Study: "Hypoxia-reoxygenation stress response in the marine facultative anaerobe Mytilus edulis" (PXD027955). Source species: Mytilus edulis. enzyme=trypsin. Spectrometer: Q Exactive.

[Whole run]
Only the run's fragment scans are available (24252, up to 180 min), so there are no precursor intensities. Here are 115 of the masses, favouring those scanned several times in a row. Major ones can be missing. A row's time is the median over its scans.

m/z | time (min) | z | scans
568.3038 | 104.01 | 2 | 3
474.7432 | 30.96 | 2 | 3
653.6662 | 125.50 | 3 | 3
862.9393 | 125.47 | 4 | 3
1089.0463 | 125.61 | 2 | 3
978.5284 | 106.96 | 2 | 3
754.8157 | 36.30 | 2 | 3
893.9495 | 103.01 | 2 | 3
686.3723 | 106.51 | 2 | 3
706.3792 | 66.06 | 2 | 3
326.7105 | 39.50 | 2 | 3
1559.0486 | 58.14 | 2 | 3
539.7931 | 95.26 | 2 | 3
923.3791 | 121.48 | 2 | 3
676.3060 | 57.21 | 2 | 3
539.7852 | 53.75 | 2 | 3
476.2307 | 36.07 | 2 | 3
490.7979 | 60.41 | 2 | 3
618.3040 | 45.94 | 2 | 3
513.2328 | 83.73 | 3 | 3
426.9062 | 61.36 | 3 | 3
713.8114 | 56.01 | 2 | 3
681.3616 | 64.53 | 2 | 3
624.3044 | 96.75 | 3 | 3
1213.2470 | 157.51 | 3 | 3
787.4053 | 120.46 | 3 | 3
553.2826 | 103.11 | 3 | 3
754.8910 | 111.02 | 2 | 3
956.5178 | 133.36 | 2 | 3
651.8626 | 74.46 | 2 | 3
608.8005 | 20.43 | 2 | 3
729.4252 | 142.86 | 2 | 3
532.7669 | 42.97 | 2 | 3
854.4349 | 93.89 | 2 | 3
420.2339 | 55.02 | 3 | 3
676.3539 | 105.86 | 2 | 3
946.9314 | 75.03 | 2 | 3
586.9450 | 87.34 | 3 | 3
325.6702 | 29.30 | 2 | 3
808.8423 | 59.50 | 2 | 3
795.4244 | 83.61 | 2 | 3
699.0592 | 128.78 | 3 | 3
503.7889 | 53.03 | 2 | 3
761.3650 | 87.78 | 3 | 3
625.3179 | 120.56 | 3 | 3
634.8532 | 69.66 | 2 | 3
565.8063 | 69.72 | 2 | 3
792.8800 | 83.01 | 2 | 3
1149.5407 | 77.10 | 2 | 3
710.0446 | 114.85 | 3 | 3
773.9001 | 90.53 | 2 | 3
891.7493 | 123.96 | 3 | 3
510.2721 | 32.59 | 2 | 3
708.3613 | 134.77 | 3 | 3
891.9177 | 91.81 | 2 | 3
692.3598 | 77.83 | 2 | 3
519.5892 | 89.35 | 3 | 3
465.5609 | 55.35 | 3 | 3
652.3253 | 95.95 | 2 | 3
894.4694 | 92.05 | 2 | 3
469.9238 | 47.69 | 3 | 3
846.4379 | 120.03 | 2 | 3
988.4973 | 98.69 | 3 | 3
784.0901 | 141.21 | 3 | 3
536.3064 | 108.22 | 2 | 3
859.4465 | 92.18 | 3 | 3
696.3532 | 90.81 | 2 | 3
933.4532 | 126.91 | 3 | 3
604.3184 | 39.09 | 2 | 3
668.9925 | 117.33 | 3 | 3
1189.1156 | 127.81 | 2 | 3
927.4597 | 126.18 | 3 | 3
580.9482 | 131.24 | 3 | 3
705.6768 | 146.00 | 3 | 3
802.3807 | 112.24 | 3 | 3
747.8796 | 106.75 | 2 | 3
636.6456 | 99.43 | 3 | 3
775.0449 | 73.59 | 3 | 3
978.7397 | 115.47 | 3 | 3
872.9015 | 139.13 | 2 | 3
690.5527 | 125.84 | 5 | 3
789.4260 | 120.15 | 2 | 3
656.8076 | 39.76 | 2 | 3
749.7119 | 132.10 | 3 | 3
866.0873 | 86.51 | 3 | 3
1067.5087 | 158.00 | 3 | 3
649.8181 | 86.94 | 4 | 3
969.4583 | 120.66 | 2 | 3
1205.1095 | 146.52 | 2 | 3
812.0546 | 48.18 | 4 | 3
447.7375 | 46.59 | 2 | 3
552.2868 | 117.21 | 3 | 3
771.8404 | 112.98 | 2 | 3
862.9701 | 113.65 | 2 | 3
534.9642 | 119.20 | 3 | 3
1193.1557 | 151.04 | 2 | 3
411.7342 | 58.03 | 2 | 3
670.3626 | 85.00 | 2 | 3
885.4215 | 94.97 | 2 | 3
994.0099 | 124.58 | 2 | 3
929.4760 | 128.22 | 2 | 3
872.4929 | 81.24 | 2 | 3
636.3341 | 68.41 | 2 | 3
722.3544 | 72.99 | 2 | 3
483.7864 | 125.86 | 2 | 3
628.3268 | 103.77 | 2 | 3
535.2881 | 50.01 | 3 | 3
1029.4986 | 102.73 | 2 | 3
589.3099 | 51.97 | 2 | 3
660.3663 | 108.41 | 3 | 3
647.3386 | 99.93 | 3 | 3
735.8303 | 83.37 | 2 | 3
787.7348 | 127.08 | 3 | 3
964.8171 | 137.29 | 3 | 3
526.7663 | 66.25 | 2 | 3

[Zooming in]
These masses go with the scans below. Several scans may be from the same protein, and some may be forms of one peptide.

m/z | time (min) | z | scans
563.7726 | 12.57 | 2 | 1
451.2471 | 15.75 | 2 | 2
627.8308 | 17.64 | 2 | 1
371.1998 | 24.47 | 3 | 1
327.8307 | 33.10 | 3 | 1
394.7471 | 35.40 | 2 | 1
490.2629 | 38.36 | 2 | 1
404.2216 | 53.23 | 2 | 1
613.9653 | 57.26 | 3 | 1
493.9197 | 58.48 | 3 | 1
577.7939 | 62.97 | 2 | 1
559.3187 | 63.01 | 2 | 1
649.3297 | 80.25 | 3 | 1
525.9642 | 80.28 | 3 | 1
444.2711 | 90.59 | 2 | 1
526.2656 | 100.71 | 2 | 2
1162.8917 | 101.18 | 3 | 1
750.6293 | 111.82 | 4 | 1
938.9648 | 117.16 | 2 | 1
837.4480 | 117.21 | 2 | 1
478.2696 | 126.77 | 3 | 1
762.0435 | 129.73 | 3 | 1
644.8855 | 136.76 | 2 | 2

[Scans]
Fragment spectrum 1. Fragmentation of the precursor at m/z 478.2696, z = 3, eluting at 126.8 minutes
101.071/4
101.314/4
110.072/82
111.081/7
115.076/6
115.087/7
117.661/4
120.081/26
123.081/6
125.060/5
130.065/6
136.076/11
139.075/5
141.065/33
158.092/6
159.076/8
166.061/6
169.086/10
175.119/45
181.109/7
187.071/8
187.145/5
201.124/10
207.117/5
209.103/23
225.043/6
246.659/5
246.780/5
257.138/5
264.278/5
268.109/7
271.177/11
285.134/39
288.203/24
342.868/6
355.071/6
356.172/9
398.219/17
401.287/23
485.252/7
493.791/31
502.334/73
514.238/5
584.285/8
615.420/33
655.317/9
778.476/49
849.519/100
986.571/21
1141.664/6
Fragment annotation: 175.12 -> y1 +R, 288.20 -> y2 +L, 401.29 -> y3 +L, 502.33 -> y4 +T, 615.42 -> y5 +I, 778.48 -> y6 +Y, 849.52 -> y7 +A, 986.57 -> y8 +H, 493.79 -> y8++, 187.07 -> b2 +AD, 584.29 -> b5 +IFH, 655.32 -> b6 +A, 158.09 -> y1-NH3, 271.18 -> y2-NH3, 159.08 -> a2, 181.11 -> int HA-CO, 209.10 -> int HA, 257.14 -> int FH-CO, 285.13 -> int FH, 356.17 -> int FHA, 398.22 -> int IFH, 485.25 -> int HAYI, 110.07 -> immonium H, 120.08 -> immonium F, 136.08 -> immonium Y
Shortlist:
1. ADIFHAYITLLR, probability 99%

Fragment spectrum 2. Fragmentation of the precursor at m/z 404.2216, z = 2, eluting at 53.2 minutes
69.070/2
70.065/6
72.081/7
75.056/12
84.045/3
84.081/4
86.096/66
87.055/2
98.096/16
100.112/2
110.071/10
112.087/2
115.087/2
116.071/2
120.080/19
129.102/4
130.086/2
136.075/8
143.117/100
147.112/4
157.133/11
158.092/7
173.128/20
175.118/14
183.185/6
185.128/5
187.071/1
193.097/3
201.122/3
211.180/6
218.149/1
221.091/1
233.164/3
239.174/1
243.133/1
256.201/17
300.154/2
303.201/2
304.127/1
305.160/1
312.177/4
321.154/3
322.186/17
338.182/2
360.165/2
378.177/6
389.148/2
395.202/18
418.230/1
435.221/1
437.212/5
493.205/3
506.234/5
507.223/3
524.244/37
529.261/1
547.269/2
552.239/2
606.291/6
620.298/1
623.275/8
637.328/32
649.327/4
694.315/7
Fragment annotation: 175.12 -> y1 +R, 322.19 -> y2 +F, 437.21 -> y3 +D, 524.24 -> y4 +S, 637.33 -> y5 +L, 158.09 -> y1-NH3, 305.16 -> y2-NH3, 506.23 -> y4-H2O, 507.22 -> y4-NH3, 620.30 -> y5-NH3, 143.12 -> a2, 256.20 -> a3, 173.13 -> int LS-CO, 201.12 -> int LS, 86.10 -> immonium L/I, 112.09 -> immonium R-NH3, 120.08 -> immonium F
Shortlist:
1. GILSDFR, probability 99%

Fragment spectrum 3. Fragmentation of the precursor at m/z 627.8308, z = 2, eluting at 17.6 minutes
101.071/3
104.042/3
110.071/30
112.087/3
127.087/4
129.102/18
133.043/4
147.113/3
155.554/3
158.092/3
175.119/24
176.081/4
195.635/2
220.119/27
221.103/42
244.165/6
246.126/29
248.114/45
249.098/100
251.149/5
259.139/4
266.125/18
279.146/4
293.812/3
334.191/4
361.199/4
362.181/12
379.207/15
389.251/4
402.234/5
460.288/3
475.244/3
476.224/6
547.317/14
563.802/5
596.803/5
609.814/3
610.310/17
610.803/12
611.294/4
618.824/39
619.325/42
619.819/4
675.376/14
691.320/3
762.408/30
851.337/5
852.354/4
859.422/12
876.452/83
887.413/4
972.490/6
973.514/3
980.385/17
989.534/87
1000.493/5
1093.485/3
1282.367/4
Fragment annotation: 175.12 -> y1 +R, 389.25 -> y3 +LT, 460.29 -> y4 +A, 547.32 -> y5 +S, 675.38 -> y6 +Q, 762.41 -> y7 +S, 876.45 -> y8 +N, 989.53 -> y9 +L, 563.80 -> y10++ +H, 266.13 -> b2 +QH, 379.21 -> b3 +L, 158.09 -> y1-NH3, 259.14 -> y2-NH3, 859.42 -> y8-NH3, 248.11 -> b2-H2O, 249.10 -> b2-NH3, 361.20 -> b3-H2O, 362.18 -> b3-NH3, 475.24 -> b4-H2O, 476.22 -> b4-NH3, 691.32 -> b6-NH3, 101.07 -> a1, 618.82 -> prec-H2O++, 619.33 -> prec-NH3++, 251.15 -> int HL, 110.07 -> immonium H, 112.09 -> immonium R-NH3
Shortlist:
1. QHLNSQSALTR, probability 99%

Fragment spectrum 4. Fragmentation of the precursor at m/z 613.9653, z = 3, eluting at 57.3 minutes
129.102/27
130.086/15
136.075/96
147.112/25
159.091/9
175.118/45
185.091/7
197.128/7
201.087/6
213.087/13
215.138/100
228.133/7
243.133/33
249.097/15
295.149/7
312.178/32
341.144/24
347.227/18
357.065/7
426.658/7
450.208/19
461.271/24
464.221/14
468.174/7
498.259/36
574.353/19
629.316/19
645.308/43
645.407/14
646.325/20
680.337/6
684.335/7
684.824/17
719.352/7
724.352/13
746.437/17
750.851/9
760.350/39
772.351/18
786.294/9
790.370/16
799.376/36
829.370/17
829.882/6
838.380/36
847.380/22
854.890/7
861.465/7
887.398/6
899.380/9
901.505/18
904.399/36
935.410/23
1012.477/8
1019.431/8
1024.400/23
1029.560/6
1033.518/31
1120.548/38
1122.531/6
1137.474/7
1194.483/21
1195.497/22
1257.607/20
Fragment annotation: 147.11 -> y1 +K, 347.23 -> y3 +SI, 461.27 -> y4 +N, 574.35 -> y5 +L, 746.44 -> y7 +TA, 861.47 -> y8 +D, 1033.52 -> y10 +GD, 1120.55 -> y11 +S, 1257.61 -> y12 +H, 629.32 -> y12++, 750.85 -> y14++ +DQ, 799.38 -> y15++ +P, 243.13 -> b2 +IE, 1195.50 -> b11, 847.38 -> b16++, 129.10 -> y1-H2O, 130.09 -> y1-NH3, 684.34 -> y13-H2O++, 684.82 -> y13-NH3++, 790.37 -> y15-H2O++, 854.89 -> y16-H2O++, 838.38 -> b16-H2O++, 215.14 -> a2, 185.09 -> int PD-CO, 213.09 -> int PD, 228.13 -> int LN, 341.14 -> int PDQ
Shortlist:
1. IEPDQHSGDDTALNSIK, probability 90%
Probably mixed in: YGSRPTGTDGSDFWHR/3 at m/z 613.61, with 175.12 -> y1, 312.18 -> y2, 464.22 -> b4, 498.26 -> y3, 760.35 -> y5, 904.40 -> y7, 1019.43 -> y8

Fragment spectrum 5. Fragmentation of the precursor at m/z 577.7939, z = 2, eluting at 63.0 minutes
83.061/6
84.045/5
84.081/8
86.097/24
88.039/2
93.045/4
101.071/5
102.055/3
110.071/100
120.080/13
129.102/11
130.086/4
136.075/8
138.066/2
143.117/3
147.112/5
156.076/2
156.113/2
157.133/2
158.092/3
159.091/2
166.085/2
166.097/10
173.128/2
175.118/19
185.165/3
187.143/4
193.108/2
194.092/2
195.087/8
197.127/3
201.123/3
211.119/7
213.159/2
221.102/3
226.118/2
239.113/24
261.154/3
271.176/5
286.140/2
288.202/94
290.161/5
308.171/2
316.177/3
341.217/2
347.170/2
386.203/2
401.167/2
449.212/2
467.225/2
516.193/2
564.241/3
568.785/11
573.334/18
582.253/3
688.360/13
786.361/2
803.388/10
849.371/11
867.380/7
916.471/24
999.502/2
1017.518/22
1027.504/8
Fragment annotation: 175.12 -> y1 +R, 288.20 -> y2 +I, 573.33 -> y5 +GLD, 688.36 -> y6 +D, 803.39 -> y7 +D, 916.47 -> y8 +L, 1017.52 -> y9 +T, 239.11 -> b2 +HT, 467.23 -> b4 +LD, 582.25 -> b5 +D, 867.38 -> b8 +GLD, 158.09 -> y1-NH3, 271.18 -> y2-NH3, 386.20 -> y3-NH3, 786.36 -> y7-NH3, 999.50 -> y9-H2O, 221.10 -> b2-H2O, 449.21 -> b4-H2O, 564.24 -> b5-H2O, 849.37 -> b8-H2O, 211.12 -> a2, 568.79 -> prec-H2O++, 286.14 -> int DGL, 401.17 -> int LDDG, 86.10 -> immonium L/I, 88.04 -> immonium D, 110.07 -> immonium H
Shortlist:
1. HTLDDGLDIR, probability 99%

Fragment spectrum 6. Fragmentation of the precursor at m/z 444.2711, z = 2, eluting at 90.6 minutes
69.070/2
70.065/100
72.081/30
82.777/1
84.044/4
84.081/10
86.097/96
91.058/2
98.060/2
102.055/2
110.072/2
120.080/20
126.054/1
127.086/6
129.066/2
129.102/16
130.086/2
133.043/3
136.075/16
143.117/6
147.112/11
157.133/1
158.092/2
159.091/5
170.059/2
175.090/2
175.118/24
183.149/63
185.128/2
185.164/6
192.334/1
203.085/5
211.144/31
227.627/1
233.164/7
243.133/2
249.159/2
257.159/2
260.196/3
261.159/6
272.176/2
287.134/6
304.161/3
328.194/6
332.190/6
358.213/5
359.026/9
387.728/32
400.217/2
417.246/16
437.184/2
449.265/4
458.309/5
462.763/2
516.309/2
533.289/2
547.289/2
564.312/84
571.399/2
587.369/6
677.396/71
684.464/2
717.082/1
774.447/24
Fragment annotation: 175.12 -> y1 +R, 304.16 -> y2 +E, 417.25 -> y3 +L, 564.31 -> y4 +F, 677.40 -> y5 +L, 774.45 -> y6 +P, 387.73 -> y6++, 211.14 -> b2 +LP, 158.09 -> y1-NH3, 287.13 -> y2-NH3, 400.22 -> y3-NH3, 547.29 -> y4-NH3, 183.15 -> a2, 233.16 -> int LF-CO, 243.13 -> int LE, 261.16 -> int LF, 358.21 -> int PLF, 70.07 -> immonium P, 84.04 -> immonium E-H2O, 86.10 -> immonium L/I, 102.06 -> immonium E, 120.08 -> immonium F
Shortlist:
1. LPLFLER, probability 50%
2. LPIFLER, probability 50%
Mass alone cannot separate the I and L versions.

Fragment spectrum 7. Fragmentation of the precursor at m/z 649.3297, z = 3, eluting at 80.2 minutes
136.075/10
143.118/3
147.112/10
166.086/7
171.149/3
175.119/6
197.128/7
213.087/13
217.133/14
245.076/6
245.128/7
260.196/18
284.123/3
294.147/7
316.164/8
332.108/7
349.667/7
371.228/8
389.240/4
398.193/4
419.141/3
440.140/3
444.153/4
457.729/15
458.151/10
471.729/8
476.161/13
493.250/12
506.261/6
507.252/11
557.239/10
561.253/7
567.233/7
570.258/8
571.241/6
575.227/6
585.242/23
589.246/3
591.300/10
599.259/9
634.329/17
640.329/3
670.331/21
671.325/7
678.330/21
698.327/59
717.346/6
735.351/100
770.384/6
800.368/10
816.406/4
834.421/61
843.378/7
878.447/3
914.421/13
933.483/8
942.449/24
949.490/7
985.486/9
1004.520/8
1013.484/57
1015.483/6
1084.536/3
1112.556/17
Fragment annotation: 147.11 -> y1 +K, 260.20 -> y2 +I, 389.24 -> y3 +E, 591.30 -> y5 +SD, 678.33 -> y6 +S, 735.35 -> y7 +G, 834.42 -> y8 +V, 933.48 -> y9 +V, 1004.52 -> y10 +A, 585.24 -> b5, 698.33 -> b6 +L, 349.67 -> b6++, 398.19 -> b7++ +P, 942.45 -> b8 +F, 471.73 -> b8++, 1013.48 -> b9 +A, 507.25 -> b9++, 1112.56 -> b10 +V, 371.23 -> y3-H2O, 717.35 -> y7-H2O, 816.41 -> y8-H2O, 567.23 -> b5-H2O, 284.12 -> b5-H2O++, 634.33 -> b6-CH4SO, 878.45 -> b8-CH4SO, 949.49 -> b9-CH4SO, 670.33 -> a6, 985.49 -> a9, 217.13 -> int PF-CO, 245.08 -> int DE, 245.13 -> int PF, 316.16 -> int PFA, 332.11 -> int SDE, 419.14 -> int SSDE
Shortlist:
1. VM[Oxidation]NSHLPFAVVGSSDEIK, probability 99%

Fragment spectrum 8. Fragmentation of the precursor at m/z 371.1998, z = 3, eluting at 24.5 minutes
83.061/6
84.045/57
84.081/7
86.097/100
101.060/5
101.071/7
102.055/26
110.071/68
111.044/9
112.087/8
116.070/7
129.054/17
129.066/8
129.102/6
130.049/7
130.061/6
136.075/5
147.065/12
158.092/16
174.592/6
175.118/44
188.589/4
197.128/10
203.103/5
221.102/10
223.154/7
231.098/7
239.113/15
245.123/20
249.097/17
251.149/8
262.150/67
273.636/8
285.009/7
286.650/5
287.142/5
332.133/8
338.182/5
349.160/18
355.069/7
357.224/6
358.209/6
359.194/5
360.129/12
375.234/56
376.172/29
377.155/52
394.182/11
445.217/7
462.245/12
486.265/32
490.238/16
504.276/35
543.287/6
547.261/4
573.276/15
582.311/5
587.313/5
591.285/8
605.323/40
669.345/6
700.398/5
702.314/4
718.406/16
Fragment annotation: 175.12 -> y1 +R, 262.15 -> y2 +S, 375.23 -> y3 +L, 504.28 -> y4 +E, 605.32 -> y5 +T, 718.41 -> y6 +L, 394.18 -> b3 +QQH, 158.09 -> y1-NH3, 245.12 -> y2-NH3, 357.22 -> y3-H2O, 358.21 -> y3-NH3, 486.27 -> y4-H2O, 587.31 -> y5-H2O, 700.40 -> y6-H2O, 239.11 -> b2-H2O, 376.17 -> b3-H2O, 377.16 -> b3-NH3, 188.59 -> b3-H2O++, 490.24 -> b4-NH3, 591.29 -> b5-NH3, 101.07 -> a1, 203.10 -> int TE-CO, 223.15 -> int HL-CO, 231.10 -> int TE, 251.15 -> int HL, 84.05 -> immonium E-H2O, 86.10 -> immonium L/I, 102.06 -> immonium E, 110.07 -> immonium H, 112.09 -> immonium R-NH3
Shortlist:
1. QQHLTELSR, probability 99%

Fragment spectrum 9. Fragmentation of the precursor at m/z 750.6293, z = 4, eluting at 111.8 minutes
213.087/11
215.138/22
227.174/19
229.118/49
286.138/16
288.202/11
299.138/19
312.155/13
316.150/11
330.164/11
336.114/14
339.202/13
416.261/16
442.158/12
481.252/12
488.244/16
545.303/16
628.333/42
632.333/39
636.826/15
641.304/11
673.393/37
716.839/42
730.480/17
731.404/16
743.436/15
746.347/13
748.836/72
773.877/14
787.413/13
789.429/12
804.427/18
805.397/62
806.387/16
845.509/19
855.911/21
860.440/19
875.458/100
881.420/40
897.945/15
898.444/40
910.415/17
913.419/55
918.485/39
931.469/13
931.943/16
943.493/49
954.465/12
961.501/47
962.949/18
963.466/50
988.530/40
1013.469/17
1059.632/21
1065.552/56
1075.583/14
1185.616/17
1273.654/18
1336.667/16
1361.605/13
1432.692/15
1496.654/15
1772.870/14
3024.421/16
Fragment annotation: 288.20 -> y2 +LR, 416.26 -> y3 +Q, 545.30 -> y4 +E, 673.39 -> y5 +K, 875.46 -> y7 +SD, 988.53 -> y8 +I, 1336.67 -> y11 +SNM[Oxidation], 1496.65 -> y12 +C[Carbamidomethyl], 748.84 -> y12++, 805.40 -> y13++ +L, 855.91 -> y14++ +T, 913.42 -> y15++ +D, 962.95 -> y16++ +V, 881.42 -> y22+++, 632.33 -> b5, 731.40 -> b6 +V, 860.44 -> b7 +E, 961.50 -> b8 +T, 481.25 -> b8++, 1185.62 -> y10-CH4SO, 716.84 -> y12-CH4SO++, 339.20 -> b3-H2O, 943.49 -> b8-H2O, 215.14 -> int TI, 229.12 -> int VE, 312.16 -> int VET-H2O, 316.15 -> int VDT, 330.16 -> int VET
Shortlist:
1. VKEFQVETIVDTLC[Carbamidomethyl]SNM[Oxidation]ISDKEQLR selected as M+1, probability 99%

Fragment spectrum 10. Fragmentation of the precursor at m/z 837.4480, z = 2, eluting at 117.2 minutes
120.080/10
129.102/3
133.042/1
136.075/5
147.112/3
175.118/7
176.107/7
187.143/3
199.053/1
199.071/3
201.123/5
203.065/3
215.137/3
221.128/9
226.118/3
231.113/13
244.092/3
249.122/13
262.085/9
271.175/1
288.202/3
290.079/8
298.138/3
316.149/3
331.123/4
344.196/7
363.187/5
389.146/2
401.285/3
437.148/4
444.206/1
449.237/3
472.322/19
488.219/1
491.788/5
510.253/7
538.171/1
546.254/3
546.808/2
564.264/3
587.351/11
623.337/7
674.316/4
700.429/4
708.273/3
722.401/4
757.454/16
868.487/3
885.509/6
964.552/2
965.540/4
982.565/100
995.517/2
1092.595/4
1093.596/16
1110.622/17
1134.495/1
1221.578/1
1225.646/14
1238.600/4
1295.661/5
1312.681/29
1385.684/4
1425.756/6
Fragment annotation: 175.12 -> y1 +R, 288.20 -> y2 +L, 401.29 -> y3 +L, 472.32 -> y4 +A, 587.35 -> y5 +D, 700.43 -> y6 +I, 757.45 -> y7 +G, 885.51 -> y8 +Q, 982.57 -> y9 +P, 491.79 -> y9++, 1110.62 -> y10 +Q, 1225.65 -> y11 +D, 1312.68 -> y12 +S, 1425.76 -> y13 +I, 249.12 -> b2 +FT, 449.24 -> b4 +IS, 564.26 -> b5 +D, 271.18 -> y2-NH3, 868.49 -> y8-NH3, 964.55 -> y9-H2O, 965.54 -> y9-NH3, 1093.60 -> y10-NH3, 546.81 -> y10-H2O++, 1295.66 -> y12-NH3, 231.11 -> b2-H2O, 344.20 -> b3-H2O, 546.25 -> b5-H2O, 674.32 -> b6-H2O, 221.13 -> a2, 187.14 -> int TI-CO, 201.12 -> int IS, 203.07 -> int SD, 215.14 -> int TI, 226.12 -> int QP, 244.09 -> int DQ, 298.14 -> int ISD-H2O, 316.15 -> int ISD, 331.12 -> int SDQ, 444.21 -> int ISDQ, 120.08 -> immonium F
Shortlist:
1. FTISDQPQGIDALLR, probability 99%
Probably mixed in: C[Carbamidomethyl]EFQDC[Carbamidomethyl]LVLFSEK/2 at m/z 837.88, with 147.11 -> y1, 290.08 -> b2, 363.19 -> y3, 437.15 -> b3, 510.25 -> y4, 623.34 -> y5, 722.40 -> y6, 995.52 -> y8, 1238.60 -> y10

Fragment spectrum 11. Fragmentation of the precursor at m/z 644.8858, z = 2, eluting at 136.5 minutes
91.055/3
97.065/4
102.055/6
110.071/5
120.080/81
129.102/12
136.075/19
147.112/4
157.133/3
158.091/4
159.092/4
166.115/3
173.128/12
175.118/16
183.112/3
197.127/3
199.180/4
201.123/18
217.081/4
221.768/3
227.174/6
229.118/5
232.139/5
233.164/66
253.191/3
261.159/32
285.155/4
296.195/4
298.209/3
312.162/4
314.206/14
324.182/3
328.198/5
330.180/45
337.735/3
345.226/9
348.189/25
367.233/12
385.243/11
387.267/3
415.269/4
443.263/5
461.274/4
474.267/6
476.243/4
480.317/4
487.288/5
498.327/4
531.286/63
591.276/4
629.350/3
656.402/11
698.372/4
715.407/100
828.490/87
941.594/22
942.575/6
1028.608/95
Fragment annotation: 175.12 -> y1 +R, 232.14 -> y2 +G, 345.23 -> y3 +I, 474.27 -> y4 +E, 531.29 -> y5 +G, 715.41 -> y7 +AL, 828.49 -> y8 +L, 1028.61 -> y10 +SL, 261.16 -> b2 +LF, 348.19 -> b3 +S, 461.27 -> b4 +L, 158.09 -> y1-NH3, 328.20 -> y3-NH3, 330.18 -> b3-H2O, 443.26 -> b4-H2O, 233.16 -> a2, 173.13 -> int SL-CO, 183.11 -> int SL-H2O, 199.18 -> int LL-CO, 201.12 -> int SL, 227.17 -> int LL, 296.20 -> int SLL-H2O, 298.21 -> int LLA, 314.21 -> int SLL, 385.24 -> int SLLA, 102.06 -> immonium E, 120.08 -> immonium F
Shortlist:
1. LFSLLALGEIGR, probability 99%

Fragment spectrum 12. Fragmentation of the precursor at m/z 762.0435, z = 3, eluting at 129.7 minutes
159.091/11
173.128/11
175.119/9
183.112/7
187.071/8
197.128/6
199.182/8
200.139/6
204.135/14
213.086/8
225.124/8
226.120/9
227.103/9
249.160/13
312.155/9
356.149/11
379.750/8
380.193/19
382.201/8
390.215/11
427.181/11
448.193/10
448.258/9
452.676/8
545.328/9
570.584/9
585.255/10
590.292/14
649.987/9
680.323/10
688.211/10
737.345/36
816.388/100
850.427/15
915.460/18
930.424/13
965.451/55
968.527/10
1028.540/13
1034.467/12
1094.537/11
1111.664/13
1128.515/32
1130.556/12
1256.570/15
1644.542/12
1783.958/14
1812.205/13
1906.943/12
Fragment annotation: 204.14 -> y2 +GK, 390.22 -> y3 +W, 590.29 -> y5 +EA, 816.39 -> y7 +PE, 915.46 -> y8 +V, 1028.54 -> y9 +L, 380.19 -> b3 +EHL, 737.35 -> b6 +IDE, 850.43 -> b7 +L, 965.45 -> b8 +D, 1128.52 -> b9 +Y, 1256.57 -> b10 +Q, 197.13 -> int VP, 227.10 -> int PE, 427.18 -> int PEEA, 159.09 -> immonium W
Shortlist:
1. EHLIDELDYQLVPEEAWGK, probability 98%

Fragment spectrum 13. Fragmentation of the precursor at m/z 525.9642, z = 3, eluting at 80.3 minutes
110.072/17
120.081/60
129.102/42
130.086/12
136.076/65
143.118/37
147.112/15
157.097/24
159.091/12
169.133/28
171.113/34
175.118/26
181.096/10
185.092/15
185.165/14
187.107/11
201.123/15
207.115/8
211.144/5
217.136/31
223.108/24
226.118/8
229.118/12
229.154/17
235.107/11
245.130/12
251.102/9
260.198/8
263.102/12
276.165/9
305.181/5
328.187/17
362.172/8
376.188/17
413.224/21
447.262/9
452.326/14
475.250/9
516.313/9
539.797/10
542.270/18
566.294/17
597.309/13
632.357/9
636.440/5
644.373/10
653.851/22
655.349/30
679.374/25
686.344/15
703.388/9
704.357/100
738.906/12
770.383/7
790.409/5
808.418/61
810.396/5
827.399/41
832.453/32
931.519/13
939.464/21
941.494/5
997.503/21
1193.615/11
Fragment annotation: 147.11 -> y1 +K, 305.18 -> y3 +GT, 704.36 -> y7, 832.45 -> y8 +K, 931.52 -> y9 +V, 539.80 -> y10++ +F, 1193.62 -> y11 +D, 597.31 -> y11++, 653.85 -> y12++ +L, 703.39 -> y13++ +V, 738.91 -> y14++ +A, 171.11 -> b2 +VA, 129.10 -> y1-H2O, 130.09 -> y1-NH3, 686.34 -> y7-H2O, 143.12 -> a2, 328.19 -> int VLD, 362.17 -> int DFV, 376.19 -> int LDF, 120.08 -> immonium F
Shortlist:
1. VAVLDFVKPSSQGTK, probability 99%
Probably mixed in: LMELYVER/2 at m/z 526.78, with 175.12 -> y1, 245.13 -> b2, 566.29 -> y4, 679.37 -> y5, 808.42 -> y6, 939.46 -> y7

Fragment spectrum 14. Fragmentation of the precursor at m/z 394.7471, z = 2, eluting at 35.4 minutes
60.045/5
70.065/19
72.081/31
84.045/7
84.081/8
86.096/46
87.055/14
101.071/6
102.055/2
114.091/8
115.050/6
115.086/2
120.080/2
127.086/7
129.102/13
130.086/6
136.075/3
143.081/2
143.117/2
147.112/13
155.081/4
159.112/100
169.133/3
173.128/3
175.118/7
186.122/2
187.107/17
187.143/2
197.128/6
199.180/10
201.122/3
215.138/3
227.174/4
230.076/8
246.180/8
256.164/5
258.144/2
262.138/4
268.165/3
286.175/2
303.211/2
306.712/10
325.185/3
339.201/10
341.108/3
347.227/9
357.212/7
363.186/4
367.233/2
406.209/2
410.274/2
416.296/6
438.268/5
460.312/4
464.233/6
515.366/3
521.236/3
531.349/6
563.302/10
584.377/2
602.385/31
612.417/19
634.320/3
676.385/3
Fragment annotation: 147.11 -> y1 +K, 246.18 -> y2 +V, 347.23 -> y3 +T, 460.31 -> y4 +L, 531.35 -> y5 +A, 602.39 -> y6 +A, 187.11 -> b2 +SV, 258.14 -> b3 +A, 129.10 -> y1-H2O, 130.09 -> y1-NH3, 584.38 -> y6-H2O, 60.05 -> a1, 159.11 -> a2, 115.09 -> int AA-CO, 143.08 -> int AA, 173.13 -> int TV-CO, 187.14 -> int LT-CO, 197.13 -> int LT-H2O, 201.12 -> int TV, 215.14 -> int LT, 256.16 -> int AAL, 268.17 -> int ALT-H2O, 286.18 -> int ALT, 357.21 -> int AALT, 72.08 -> immonium V, 84.08 -> immonium K-NH3, 86.10 -> immonium L/I
Shortlist:
1. SVAALTVK, probability 99%

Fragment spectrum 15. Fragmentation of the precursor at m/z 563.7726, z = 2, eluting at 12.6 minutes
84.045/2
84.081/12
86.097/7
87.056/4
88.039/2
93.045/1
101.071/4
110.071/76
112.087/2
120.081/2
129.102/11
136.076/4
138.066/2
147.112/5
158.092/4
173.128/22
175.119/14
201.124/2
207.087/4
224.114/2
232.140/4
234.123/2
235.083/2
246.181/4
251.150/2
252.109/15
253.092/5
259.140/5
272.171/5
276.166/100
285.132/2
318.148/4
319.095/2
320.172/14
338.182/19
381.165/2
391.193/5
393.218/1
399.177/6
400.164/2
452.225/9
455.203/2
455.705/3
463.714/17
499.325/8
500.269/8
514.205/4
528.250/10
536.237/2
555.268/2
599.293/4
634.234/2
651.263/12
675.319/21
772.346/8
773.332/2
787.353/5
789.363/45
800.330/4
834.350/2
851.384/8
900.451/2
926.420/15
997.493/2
Fragment annotation: 175.12 -> y1 +R, 276.17 -> y2 +T, 391.19 -> y3 +D, 528.25 -> y4 +H, 675.32 -> y5 +F, 789.36 -> y6 +N, 926.42 -> y7 +H, 463.71 -> y7++, 201.12 -> b2 +SL, 338.18 -> b3 +H, 452.23 -> b4 +N, 599.29 -> b5 +F, 851.38 -> b7 +HD, 158.09 -> y1-NH3, 259.14 -> y2-NH3, 455.20 -> y7-NH3++, 320.17 -> b3-H2O, 834.35 -> b7-NH3, 173.13 -> a2, 224.11 -> int HN-CO, 251.15 -> int LH, 252.11 -> int HN, 253.09 -> int HD, 285.13 -> int FH, 399.18 -> int HNF, 400.16 -> int FHD, 514.21 -> int NFHD, 536.24 -> int HNFH, 86.10 -> immonium L/I, 87.06 -> immonium N, 88.04 -> immonium D, 110.07 -> immonium H, 112.09 -> immonium R-NH3, 120.08 -> immonium F
Shortlist:
1. SLHNFHDTR, probability 99%

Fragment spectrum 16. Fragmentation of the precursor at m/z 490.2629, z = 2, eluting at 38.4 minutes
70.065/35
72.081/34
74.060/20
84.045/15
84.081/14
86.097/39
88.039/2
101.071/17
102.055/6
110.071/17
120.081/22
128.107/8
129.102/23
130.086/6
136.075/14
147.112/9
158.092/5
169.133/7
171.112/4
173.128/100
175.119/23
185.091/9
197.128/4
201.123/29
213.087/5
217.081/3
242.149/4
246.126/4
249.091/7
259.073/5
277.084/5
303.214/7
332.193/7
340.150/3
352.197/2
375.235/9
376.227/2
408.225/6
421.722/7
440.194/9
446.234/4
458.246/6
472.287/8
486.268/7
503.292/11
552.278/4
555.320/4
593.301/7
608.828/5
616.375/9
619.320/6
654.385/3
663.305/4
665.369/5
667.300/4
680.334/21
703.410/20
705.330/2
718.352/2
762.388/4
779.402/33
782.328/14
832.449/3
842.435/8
Fragment annotation: 147.11 -> y1 +K, 332.19 -> y3 +GQ, 446.23 -> y4 +N, 593.30 -> y5 +F, 680.33 -> y6 +S, 779.40 -> y7 +V, 201.12 -> b2 +TV, 129.10 -> y1-H2O, 130.09 -> y1-NH3, 663.31 -> y6-NH3, 74.06 -> a1, 173.13 -> a2, 72.08 -> immonium V, 84.05 -> immonium Q-NH3, 84.08 -> immonium K-NH3, 101.07 -> immonium Q, 120.08 -> immonium F
Shortlist:
1. TVVSFNGQK, probability 99%
Probably mixed in: M[Oxidation]ESLQSIR/2 at m/z 490.25, with 175.12 -> y1, 277.08 -> b2, 375.24 -> y3, 503.29 -> y4, 616.38 -> y5, 703.41 -> y6, 832.45 -> y7

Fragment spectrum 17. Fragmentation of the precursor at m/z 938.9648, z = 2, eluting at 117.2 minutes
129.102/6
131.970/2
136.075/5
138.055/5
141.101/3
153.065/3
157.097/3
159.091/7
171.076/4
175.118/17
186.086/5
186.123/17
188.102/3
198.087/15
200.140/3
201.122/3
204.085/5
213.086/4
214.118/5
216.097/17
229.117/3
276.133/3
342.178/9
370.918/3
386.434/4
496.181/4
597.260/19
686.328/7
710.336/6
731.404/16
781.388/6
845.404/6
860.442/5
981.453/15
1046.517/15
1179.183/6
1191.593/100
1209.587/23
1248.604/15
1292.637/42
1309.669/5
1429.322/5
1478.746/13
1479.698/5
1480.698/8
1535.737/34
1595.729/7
Fragment annotation: 175.12 -> y1 +R, 597.26 -> y5, 710.34 -> y6 +I, 781.39 -> y7 +A, 981.45 -> y9 +AE, 1191.59 -> y11 +PL, 1292.64 -> y12 +T, 1478.75 -> y13 +W, 1535.74 -> y14 +G, 214.12 -> b2 +NV, 342.18 -> b3 +Q, 686.33 -> b6 +GWT, 186.12 -> a2, 186.09 -> int QG, 201.12 -> int IS, 136.08 -> immonium Y, 159.09 -> immonium W
Shortlist:
1. NVQGWTPLAEAISYGDR, probability 99%

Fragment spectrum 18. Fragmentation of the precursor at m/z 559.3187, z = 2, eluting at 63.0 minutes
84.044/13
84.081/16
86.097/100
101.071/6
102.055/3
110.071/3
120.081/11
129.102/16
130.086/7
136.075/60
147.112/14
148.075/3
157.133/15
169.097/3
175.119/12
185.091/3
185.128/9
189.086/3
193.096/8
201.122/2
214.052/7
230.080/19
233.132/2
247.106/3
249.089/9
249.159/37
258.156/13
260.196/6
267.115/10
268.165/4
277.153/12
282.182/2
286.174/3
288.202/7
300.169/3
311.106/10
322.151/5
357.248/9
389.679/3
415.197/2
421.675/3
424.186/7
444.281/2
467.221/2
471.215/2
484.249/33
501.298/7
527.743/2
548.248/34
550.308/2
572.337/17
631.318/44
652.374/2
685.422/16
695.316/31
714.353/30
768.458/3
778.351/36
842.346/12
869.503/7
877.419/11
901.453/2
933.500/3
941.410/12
Fragment annotation: 147.11 -> y1 +K, 260.20 -> y2 +L, 357.25 -> y3 +P, 444.28 -> y4 +S, 501.30 -> y5 +G, 572.34 -> y6 +A, 685.42 -> y7 +I, 933.50 -> y9 +TM[Oxidation], 185.13 -> b2 +AL, 286.17 -> b3 +T, 129.10 -> y1-H2O, 130.09 -> y1-NH3, 768.46 -> y8-CH4SO, 869.50 -> y9-CH4SO, 268.17 -> b3-H2O, 415.20 -> b4-H2O, 157.13 -> a2, 550.31 -> prec-H2O++, 84.08 -> immonium K-NH3, 86.10 -> immonium L/I
Shortlist:
1. ALTM[Oxidation]IAGSPLK, probability 99%

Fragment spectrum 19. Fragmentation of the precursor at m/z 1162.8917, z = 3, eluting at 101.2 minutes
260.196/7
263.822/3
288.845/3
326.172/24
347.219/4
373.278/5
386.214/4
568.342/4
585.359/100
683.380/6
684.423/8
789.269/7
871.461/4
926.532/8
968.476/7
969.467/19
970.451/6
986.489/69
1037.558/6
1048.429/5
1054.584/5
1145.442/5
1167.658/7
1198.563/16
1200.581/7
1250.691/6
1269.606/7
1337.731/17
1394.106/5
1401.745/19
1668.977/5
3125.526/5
Fragment annotation: 260.20 -> y2 +IK, 373.28 -> y3 +I, 585.36 -> y5 +PD, 684.42 -> y6 +V, 926.53 -> y8 +NQ, 1054.58 -> y9 +Q, 1167.66 -> y10 +L, 386.21 -> b3 +QTR, 568.34 -> y5-NH3, 1037.56 -> y9-NH3, 326.17 -> int PDI
Shortlist:
1. QTRPTMTSDPDAMDQDGGPVSMLQNQVPDIIK selected as M+1, probability 90%

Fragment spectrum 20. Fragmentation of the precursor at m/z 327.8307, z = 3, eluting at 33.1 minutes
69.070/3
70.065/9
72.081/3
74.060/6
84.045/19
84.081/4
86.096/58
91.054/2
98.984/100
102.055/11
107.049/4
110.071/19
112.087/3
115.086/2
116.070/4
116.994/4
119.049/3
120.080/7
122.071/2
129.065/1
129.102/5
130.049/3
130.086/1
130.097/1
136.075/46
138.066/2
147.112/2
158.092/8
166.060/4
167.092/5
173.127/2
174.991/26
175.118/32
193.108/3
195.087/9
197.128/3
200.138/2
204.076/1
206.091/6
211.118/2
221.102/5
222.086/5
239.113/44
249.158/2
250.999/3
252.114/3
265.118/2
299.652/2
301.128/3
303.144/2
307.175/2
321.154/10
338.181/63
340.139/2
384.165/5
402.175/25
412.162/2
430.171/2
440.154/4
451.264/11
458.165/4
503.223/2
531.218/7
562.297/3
Fragment annotation: 175.12 -> y1 +R, 338.18 -> y2 +Y, 451.26 -> y3 +L, 239.11 -> b2 +TH, 402.18 -> b3 +Y, 531.22 -> b4 +E, 158.09 -> y1-NH3, 321.15 -> y2-NH3, 562.30 -> y4-H2O, 221.10 -> b2-H2O, 384.17 -> b3-H2O, 74.06 -> a1, 211.12 -> a2, 503.22 -> a4, 301.13 -> int HY, 412.16 -> int HYE-H2O, 430.17 -> int HYE, 84.05 -> immonium E-H2O, 86.10 -> immonium L/I, 102.06 -> immonium E, 110.07 -> immonium H, 112.09 -> immonium R-NH3, 136.08 -> immonium Y
Shortlist:
1. THYELYR, probability 99%

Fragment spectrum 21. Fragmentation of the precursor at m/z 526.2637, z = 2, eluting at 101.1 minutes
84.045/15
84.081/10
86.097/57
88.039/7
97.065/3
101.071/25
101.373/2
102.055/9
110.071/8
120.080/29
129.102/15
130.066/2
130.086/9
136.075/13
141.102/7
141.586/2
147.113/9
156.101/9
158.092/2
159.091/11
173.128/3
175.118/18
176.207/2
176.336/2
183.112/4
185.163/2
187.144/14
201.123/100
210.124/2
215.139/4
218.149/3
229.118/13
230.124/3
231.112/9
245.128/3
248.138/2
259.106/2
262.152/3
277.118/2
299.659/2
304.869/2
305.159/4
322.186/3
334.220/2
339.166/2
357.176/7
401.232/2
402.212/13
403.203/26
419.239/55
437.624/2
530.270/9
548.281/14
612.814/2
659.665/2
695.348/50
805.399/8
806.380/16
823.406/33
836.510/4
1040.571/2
Fragment annotation: 175.12 -> y1 +R, 322.19 -> y2 +F, 419.24 -> y3 +P, 548.28 -> y4 +E, 695.35 -> y5 +F, 823.41 -> y6 +Q, 229.12 -> b2 +DI, 357.18 -> b3 +Q, 158.09 -> y1-NH3, 305.16 -> y2-NH3, 401.23 -> y3-H2O, 402.21 -> y3-NH3, 530.27 -> y4-H2O, 805.40 -> y6-H2O, 806.38 -> y6-NH3, 403.20 -> y6-H2O++, 339.17 -> b3-H2O, 88.04 -> a1, 201.12 -> a2, 245.13 -> int PF, 259.11 -> int FE-H2O, 277.12 -> int FE, 84.05 -> immonium E-H2O, 86.10 -> immonium L/I, 101.07 -> immonium Q, 102.06 -> immonium E, 120.08 -> immonium F
Shortlist:
1. DIQFEPFR, probability 99%

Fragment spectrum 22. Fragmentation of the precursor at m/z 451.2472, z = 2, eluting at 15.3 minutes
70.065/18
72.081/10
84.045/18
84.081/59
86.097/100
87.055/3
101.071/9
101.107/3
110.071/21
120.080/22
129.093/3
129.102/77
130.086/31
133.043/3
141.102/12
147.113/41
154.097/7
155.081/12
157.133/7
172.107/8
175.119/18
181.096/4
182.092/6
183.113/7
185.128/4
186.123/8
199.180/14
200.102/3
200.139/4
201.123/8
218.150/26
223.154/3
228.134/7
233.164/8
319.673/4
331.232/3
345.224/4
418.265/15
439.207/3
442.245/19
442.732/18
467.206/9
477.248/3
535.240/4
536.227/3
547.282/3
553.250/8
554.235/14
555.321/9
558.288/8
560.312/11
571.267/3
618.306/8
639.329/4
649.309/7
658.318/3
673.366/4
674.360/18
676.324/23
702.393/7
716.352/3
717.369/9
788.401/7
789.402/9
Fragment annotation: 147.11 -> y1 +K, 218.15 -> y2 +A, 331.23 -> y3 +I, 418.27 -> y4 +S, 555.32 -> y5 +H, 702.39 -> y6 +F, 200.10 -> b2 +QA, 571.27 -> b5 +FHS, 129.10 -> y1-H2O, 130.09 -> y1-NH3, 200.14 -> y2-H2O, 201.12 -> y2-NH3, 182.09 -> b2-H2O, 467.21 -> b4-NH3, 553.25 -> b5-H2O, 554.24 -> b5-NH3, 101.07 -> a1, 172.11 -> a2, 442.25 -> prec-H2O++, 442.73 -> prec-NH3++, 157.13 -> int IA-CO, 185.13 -> int IA, 84.05 -> immonium Q-NH3, 84.08 -> immonium K-NH3, 86.10 -> immonium L/I, 101.11 -> immonium K, 110.07 -> immonium H, 120.08 -> immonium F
Shortlist:
1. QAFHSIAK, probability 99%

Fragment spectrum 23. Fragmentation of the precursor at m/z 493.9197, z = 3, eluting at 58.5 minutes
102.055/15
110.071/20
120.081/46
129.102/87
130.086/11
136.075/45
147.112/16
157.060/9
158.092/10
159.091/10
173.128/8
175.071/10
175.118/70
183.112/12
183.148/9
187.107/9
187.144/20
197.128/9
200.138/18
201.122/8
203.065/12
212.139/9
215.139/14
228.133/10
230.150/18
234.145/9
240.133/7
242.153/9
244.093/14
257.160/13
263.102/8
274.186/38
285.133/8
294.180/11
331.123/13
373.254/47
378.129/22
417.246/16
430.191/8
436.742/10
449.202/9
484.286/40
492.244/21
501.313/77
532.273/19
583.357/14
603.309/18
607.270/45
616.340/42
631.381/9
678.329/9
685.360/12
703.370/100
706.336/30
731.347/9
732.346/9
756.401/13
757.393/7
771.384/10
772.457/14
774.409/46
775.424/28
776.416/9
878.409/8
Fragment annotation: 175.12 -> y1 +R, 274.19 -> y2 +V, 373.25 -> y3 +V, 501.31 -> y4 +Q, 616.34 -> y5 +D, 703.37 -> y6 +S, 774.41 -> y7 +A, 230.15 -> b2 +TK, 492.24 -> b4 +FD, 607.27 -> b5 +D, 706.34 -> b6 +V, 158.09 -> y1-NH3, 257.16 -> y2-NH3, 484.29 -> y4-NH3, 685.36 -> y6-H2O, 756.40 -> y7-H2O, 212.14 -> b2-H2O, 175.07 -> int SD-CO, 203.07 -> int SD, 244.09 -> int DQ, 263.10 -> int FD, 331.12 -> int SDQ, 378.13 -> int FDD, 430.19 -> int SDQV, 120.08 -> immonium F
Shortlist:
1. TKFDDVASDQVVR, probability 99%
Probably mixed in: NIRDYSEADLER/3 at m/z 494.24, with 228.13 -> b2, 417.25 -> y3, 532.27 -> y4, 603.31 -> y5, 732.35 -> y6

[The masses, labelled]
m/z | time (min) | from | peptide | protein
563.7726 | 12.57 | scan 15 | SLHNFHDTR | Septin (A0A8S3RF37)
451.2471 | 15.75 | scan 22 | QAFHSIAK | CAND1 (A0A8S3TDR3)
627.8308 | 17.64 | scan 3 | QHLNSQSALTR | CAND1 (A0A8S3TDR3)
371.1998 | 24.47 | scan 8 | QQHLTELSR | Septin (A0A8S3RF37)
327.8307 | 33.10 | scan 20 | THYELYR | Septin (A0A8S3RF37)
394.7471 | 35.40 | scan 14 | SVAALTVK | CAND1 (A0A8S3TDR3)
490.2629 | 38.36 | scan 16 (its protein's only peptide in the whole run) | TVVSFNGQK | ABCB1 (A0A8S3TU06) (rests on one peptide)
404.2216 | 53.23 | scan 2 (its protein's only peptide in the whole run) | GILSDFR | Uncharacterized protein (A0A8S3T4U6) (rests on one peptide)
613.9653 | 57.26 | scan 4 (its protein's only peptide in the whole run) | IEPDQHSGDDTALNSIK | Vitelline membrane outer layer protein 1 (A0A8S3U8P9) (rests on one peptide)
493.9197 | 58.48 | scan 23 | TKFDDVASDQVVR | C-type lectin domain-containing protein (A0A8S3SVR4)
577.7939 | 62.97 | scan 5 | HTLDDGLDIR | CAND1 (A0A8S3TDR3)
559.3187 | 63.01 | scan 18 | ALTM[Oxidation]IAGSPLK | CAND1 (A0A8S3TDR3)
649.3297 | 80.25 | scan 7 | VM[Oxidation]NSHLPFAVVGSSDEIK | Septin (A0A8S3RF37)
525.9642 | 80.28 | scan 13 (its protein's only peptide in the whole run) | VAVLDFVKPSSQGTK | TXNRD (A0A8S3PLQ7) (rests on one peptide)
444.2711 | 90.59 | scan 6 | LPLFLER (I or L uncertain) | CAND1 (A0A8S3TDR3)
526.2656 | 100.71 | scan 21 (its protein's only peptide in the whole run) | DIQFEPFR | Uncharacterized protein (A0A8S3QNB7) (rests on one peptide)
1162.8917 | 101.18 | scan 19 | QTRPTMTSDPDAMDQDGGPVSMLQNQVPDIIK selected as M+1 | CAND1 (A0A8S3TDR3)
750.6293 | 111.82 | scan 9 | VKEFQVETIVDTLC[Carbamidomethyl]SNM[Oxidation]ISDKEQLR selected as M+1 | CAND1 (A0A8S3TDR3)
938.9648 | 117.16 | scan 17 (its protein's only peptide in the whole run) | NVQGWTPLAEAISYGDR | ANKRD13 (A0A8S3V596) (rests on one peptide)
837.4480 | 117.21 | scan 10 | FTISDQPQGIDALLR | CAND1 (A0A8S3TDR3)
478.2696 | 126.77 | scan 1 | ADIFHAYITLLR | CAND1 (A0A8S3TDR3)
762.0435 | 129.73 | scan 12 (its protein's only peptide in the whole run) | EHLIDELDYQLVPEEAWGK | Ubiquitin carboxyl-terminal hydrolase (A0A8S3S3K4) (rests on one peptide)
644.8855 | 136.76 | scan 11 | LFSLLALGEIGR | CAND1 (A0A8S3TDR3)

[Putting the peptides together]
- Scans 1, 3, 5, 6, 9, 10, 11, 14, 18, 19 and 22: 11 peptides of CAND1 (MEDL_44298, A0A8S3TDR3). These scans cover residues 79-103, 391-434, 609-615, 628-638, 797-812, 839-850, 980-990, 999-1013 and 1081-1090 of its 1240 residues.
- Scans 7, 8, 15 and 20: 4 peptides of Septin (MEDL_22122, A0A8S3RF37). These scans cover residues 138-146, 227-244, 292-298 and 324-332 of its 411 residues.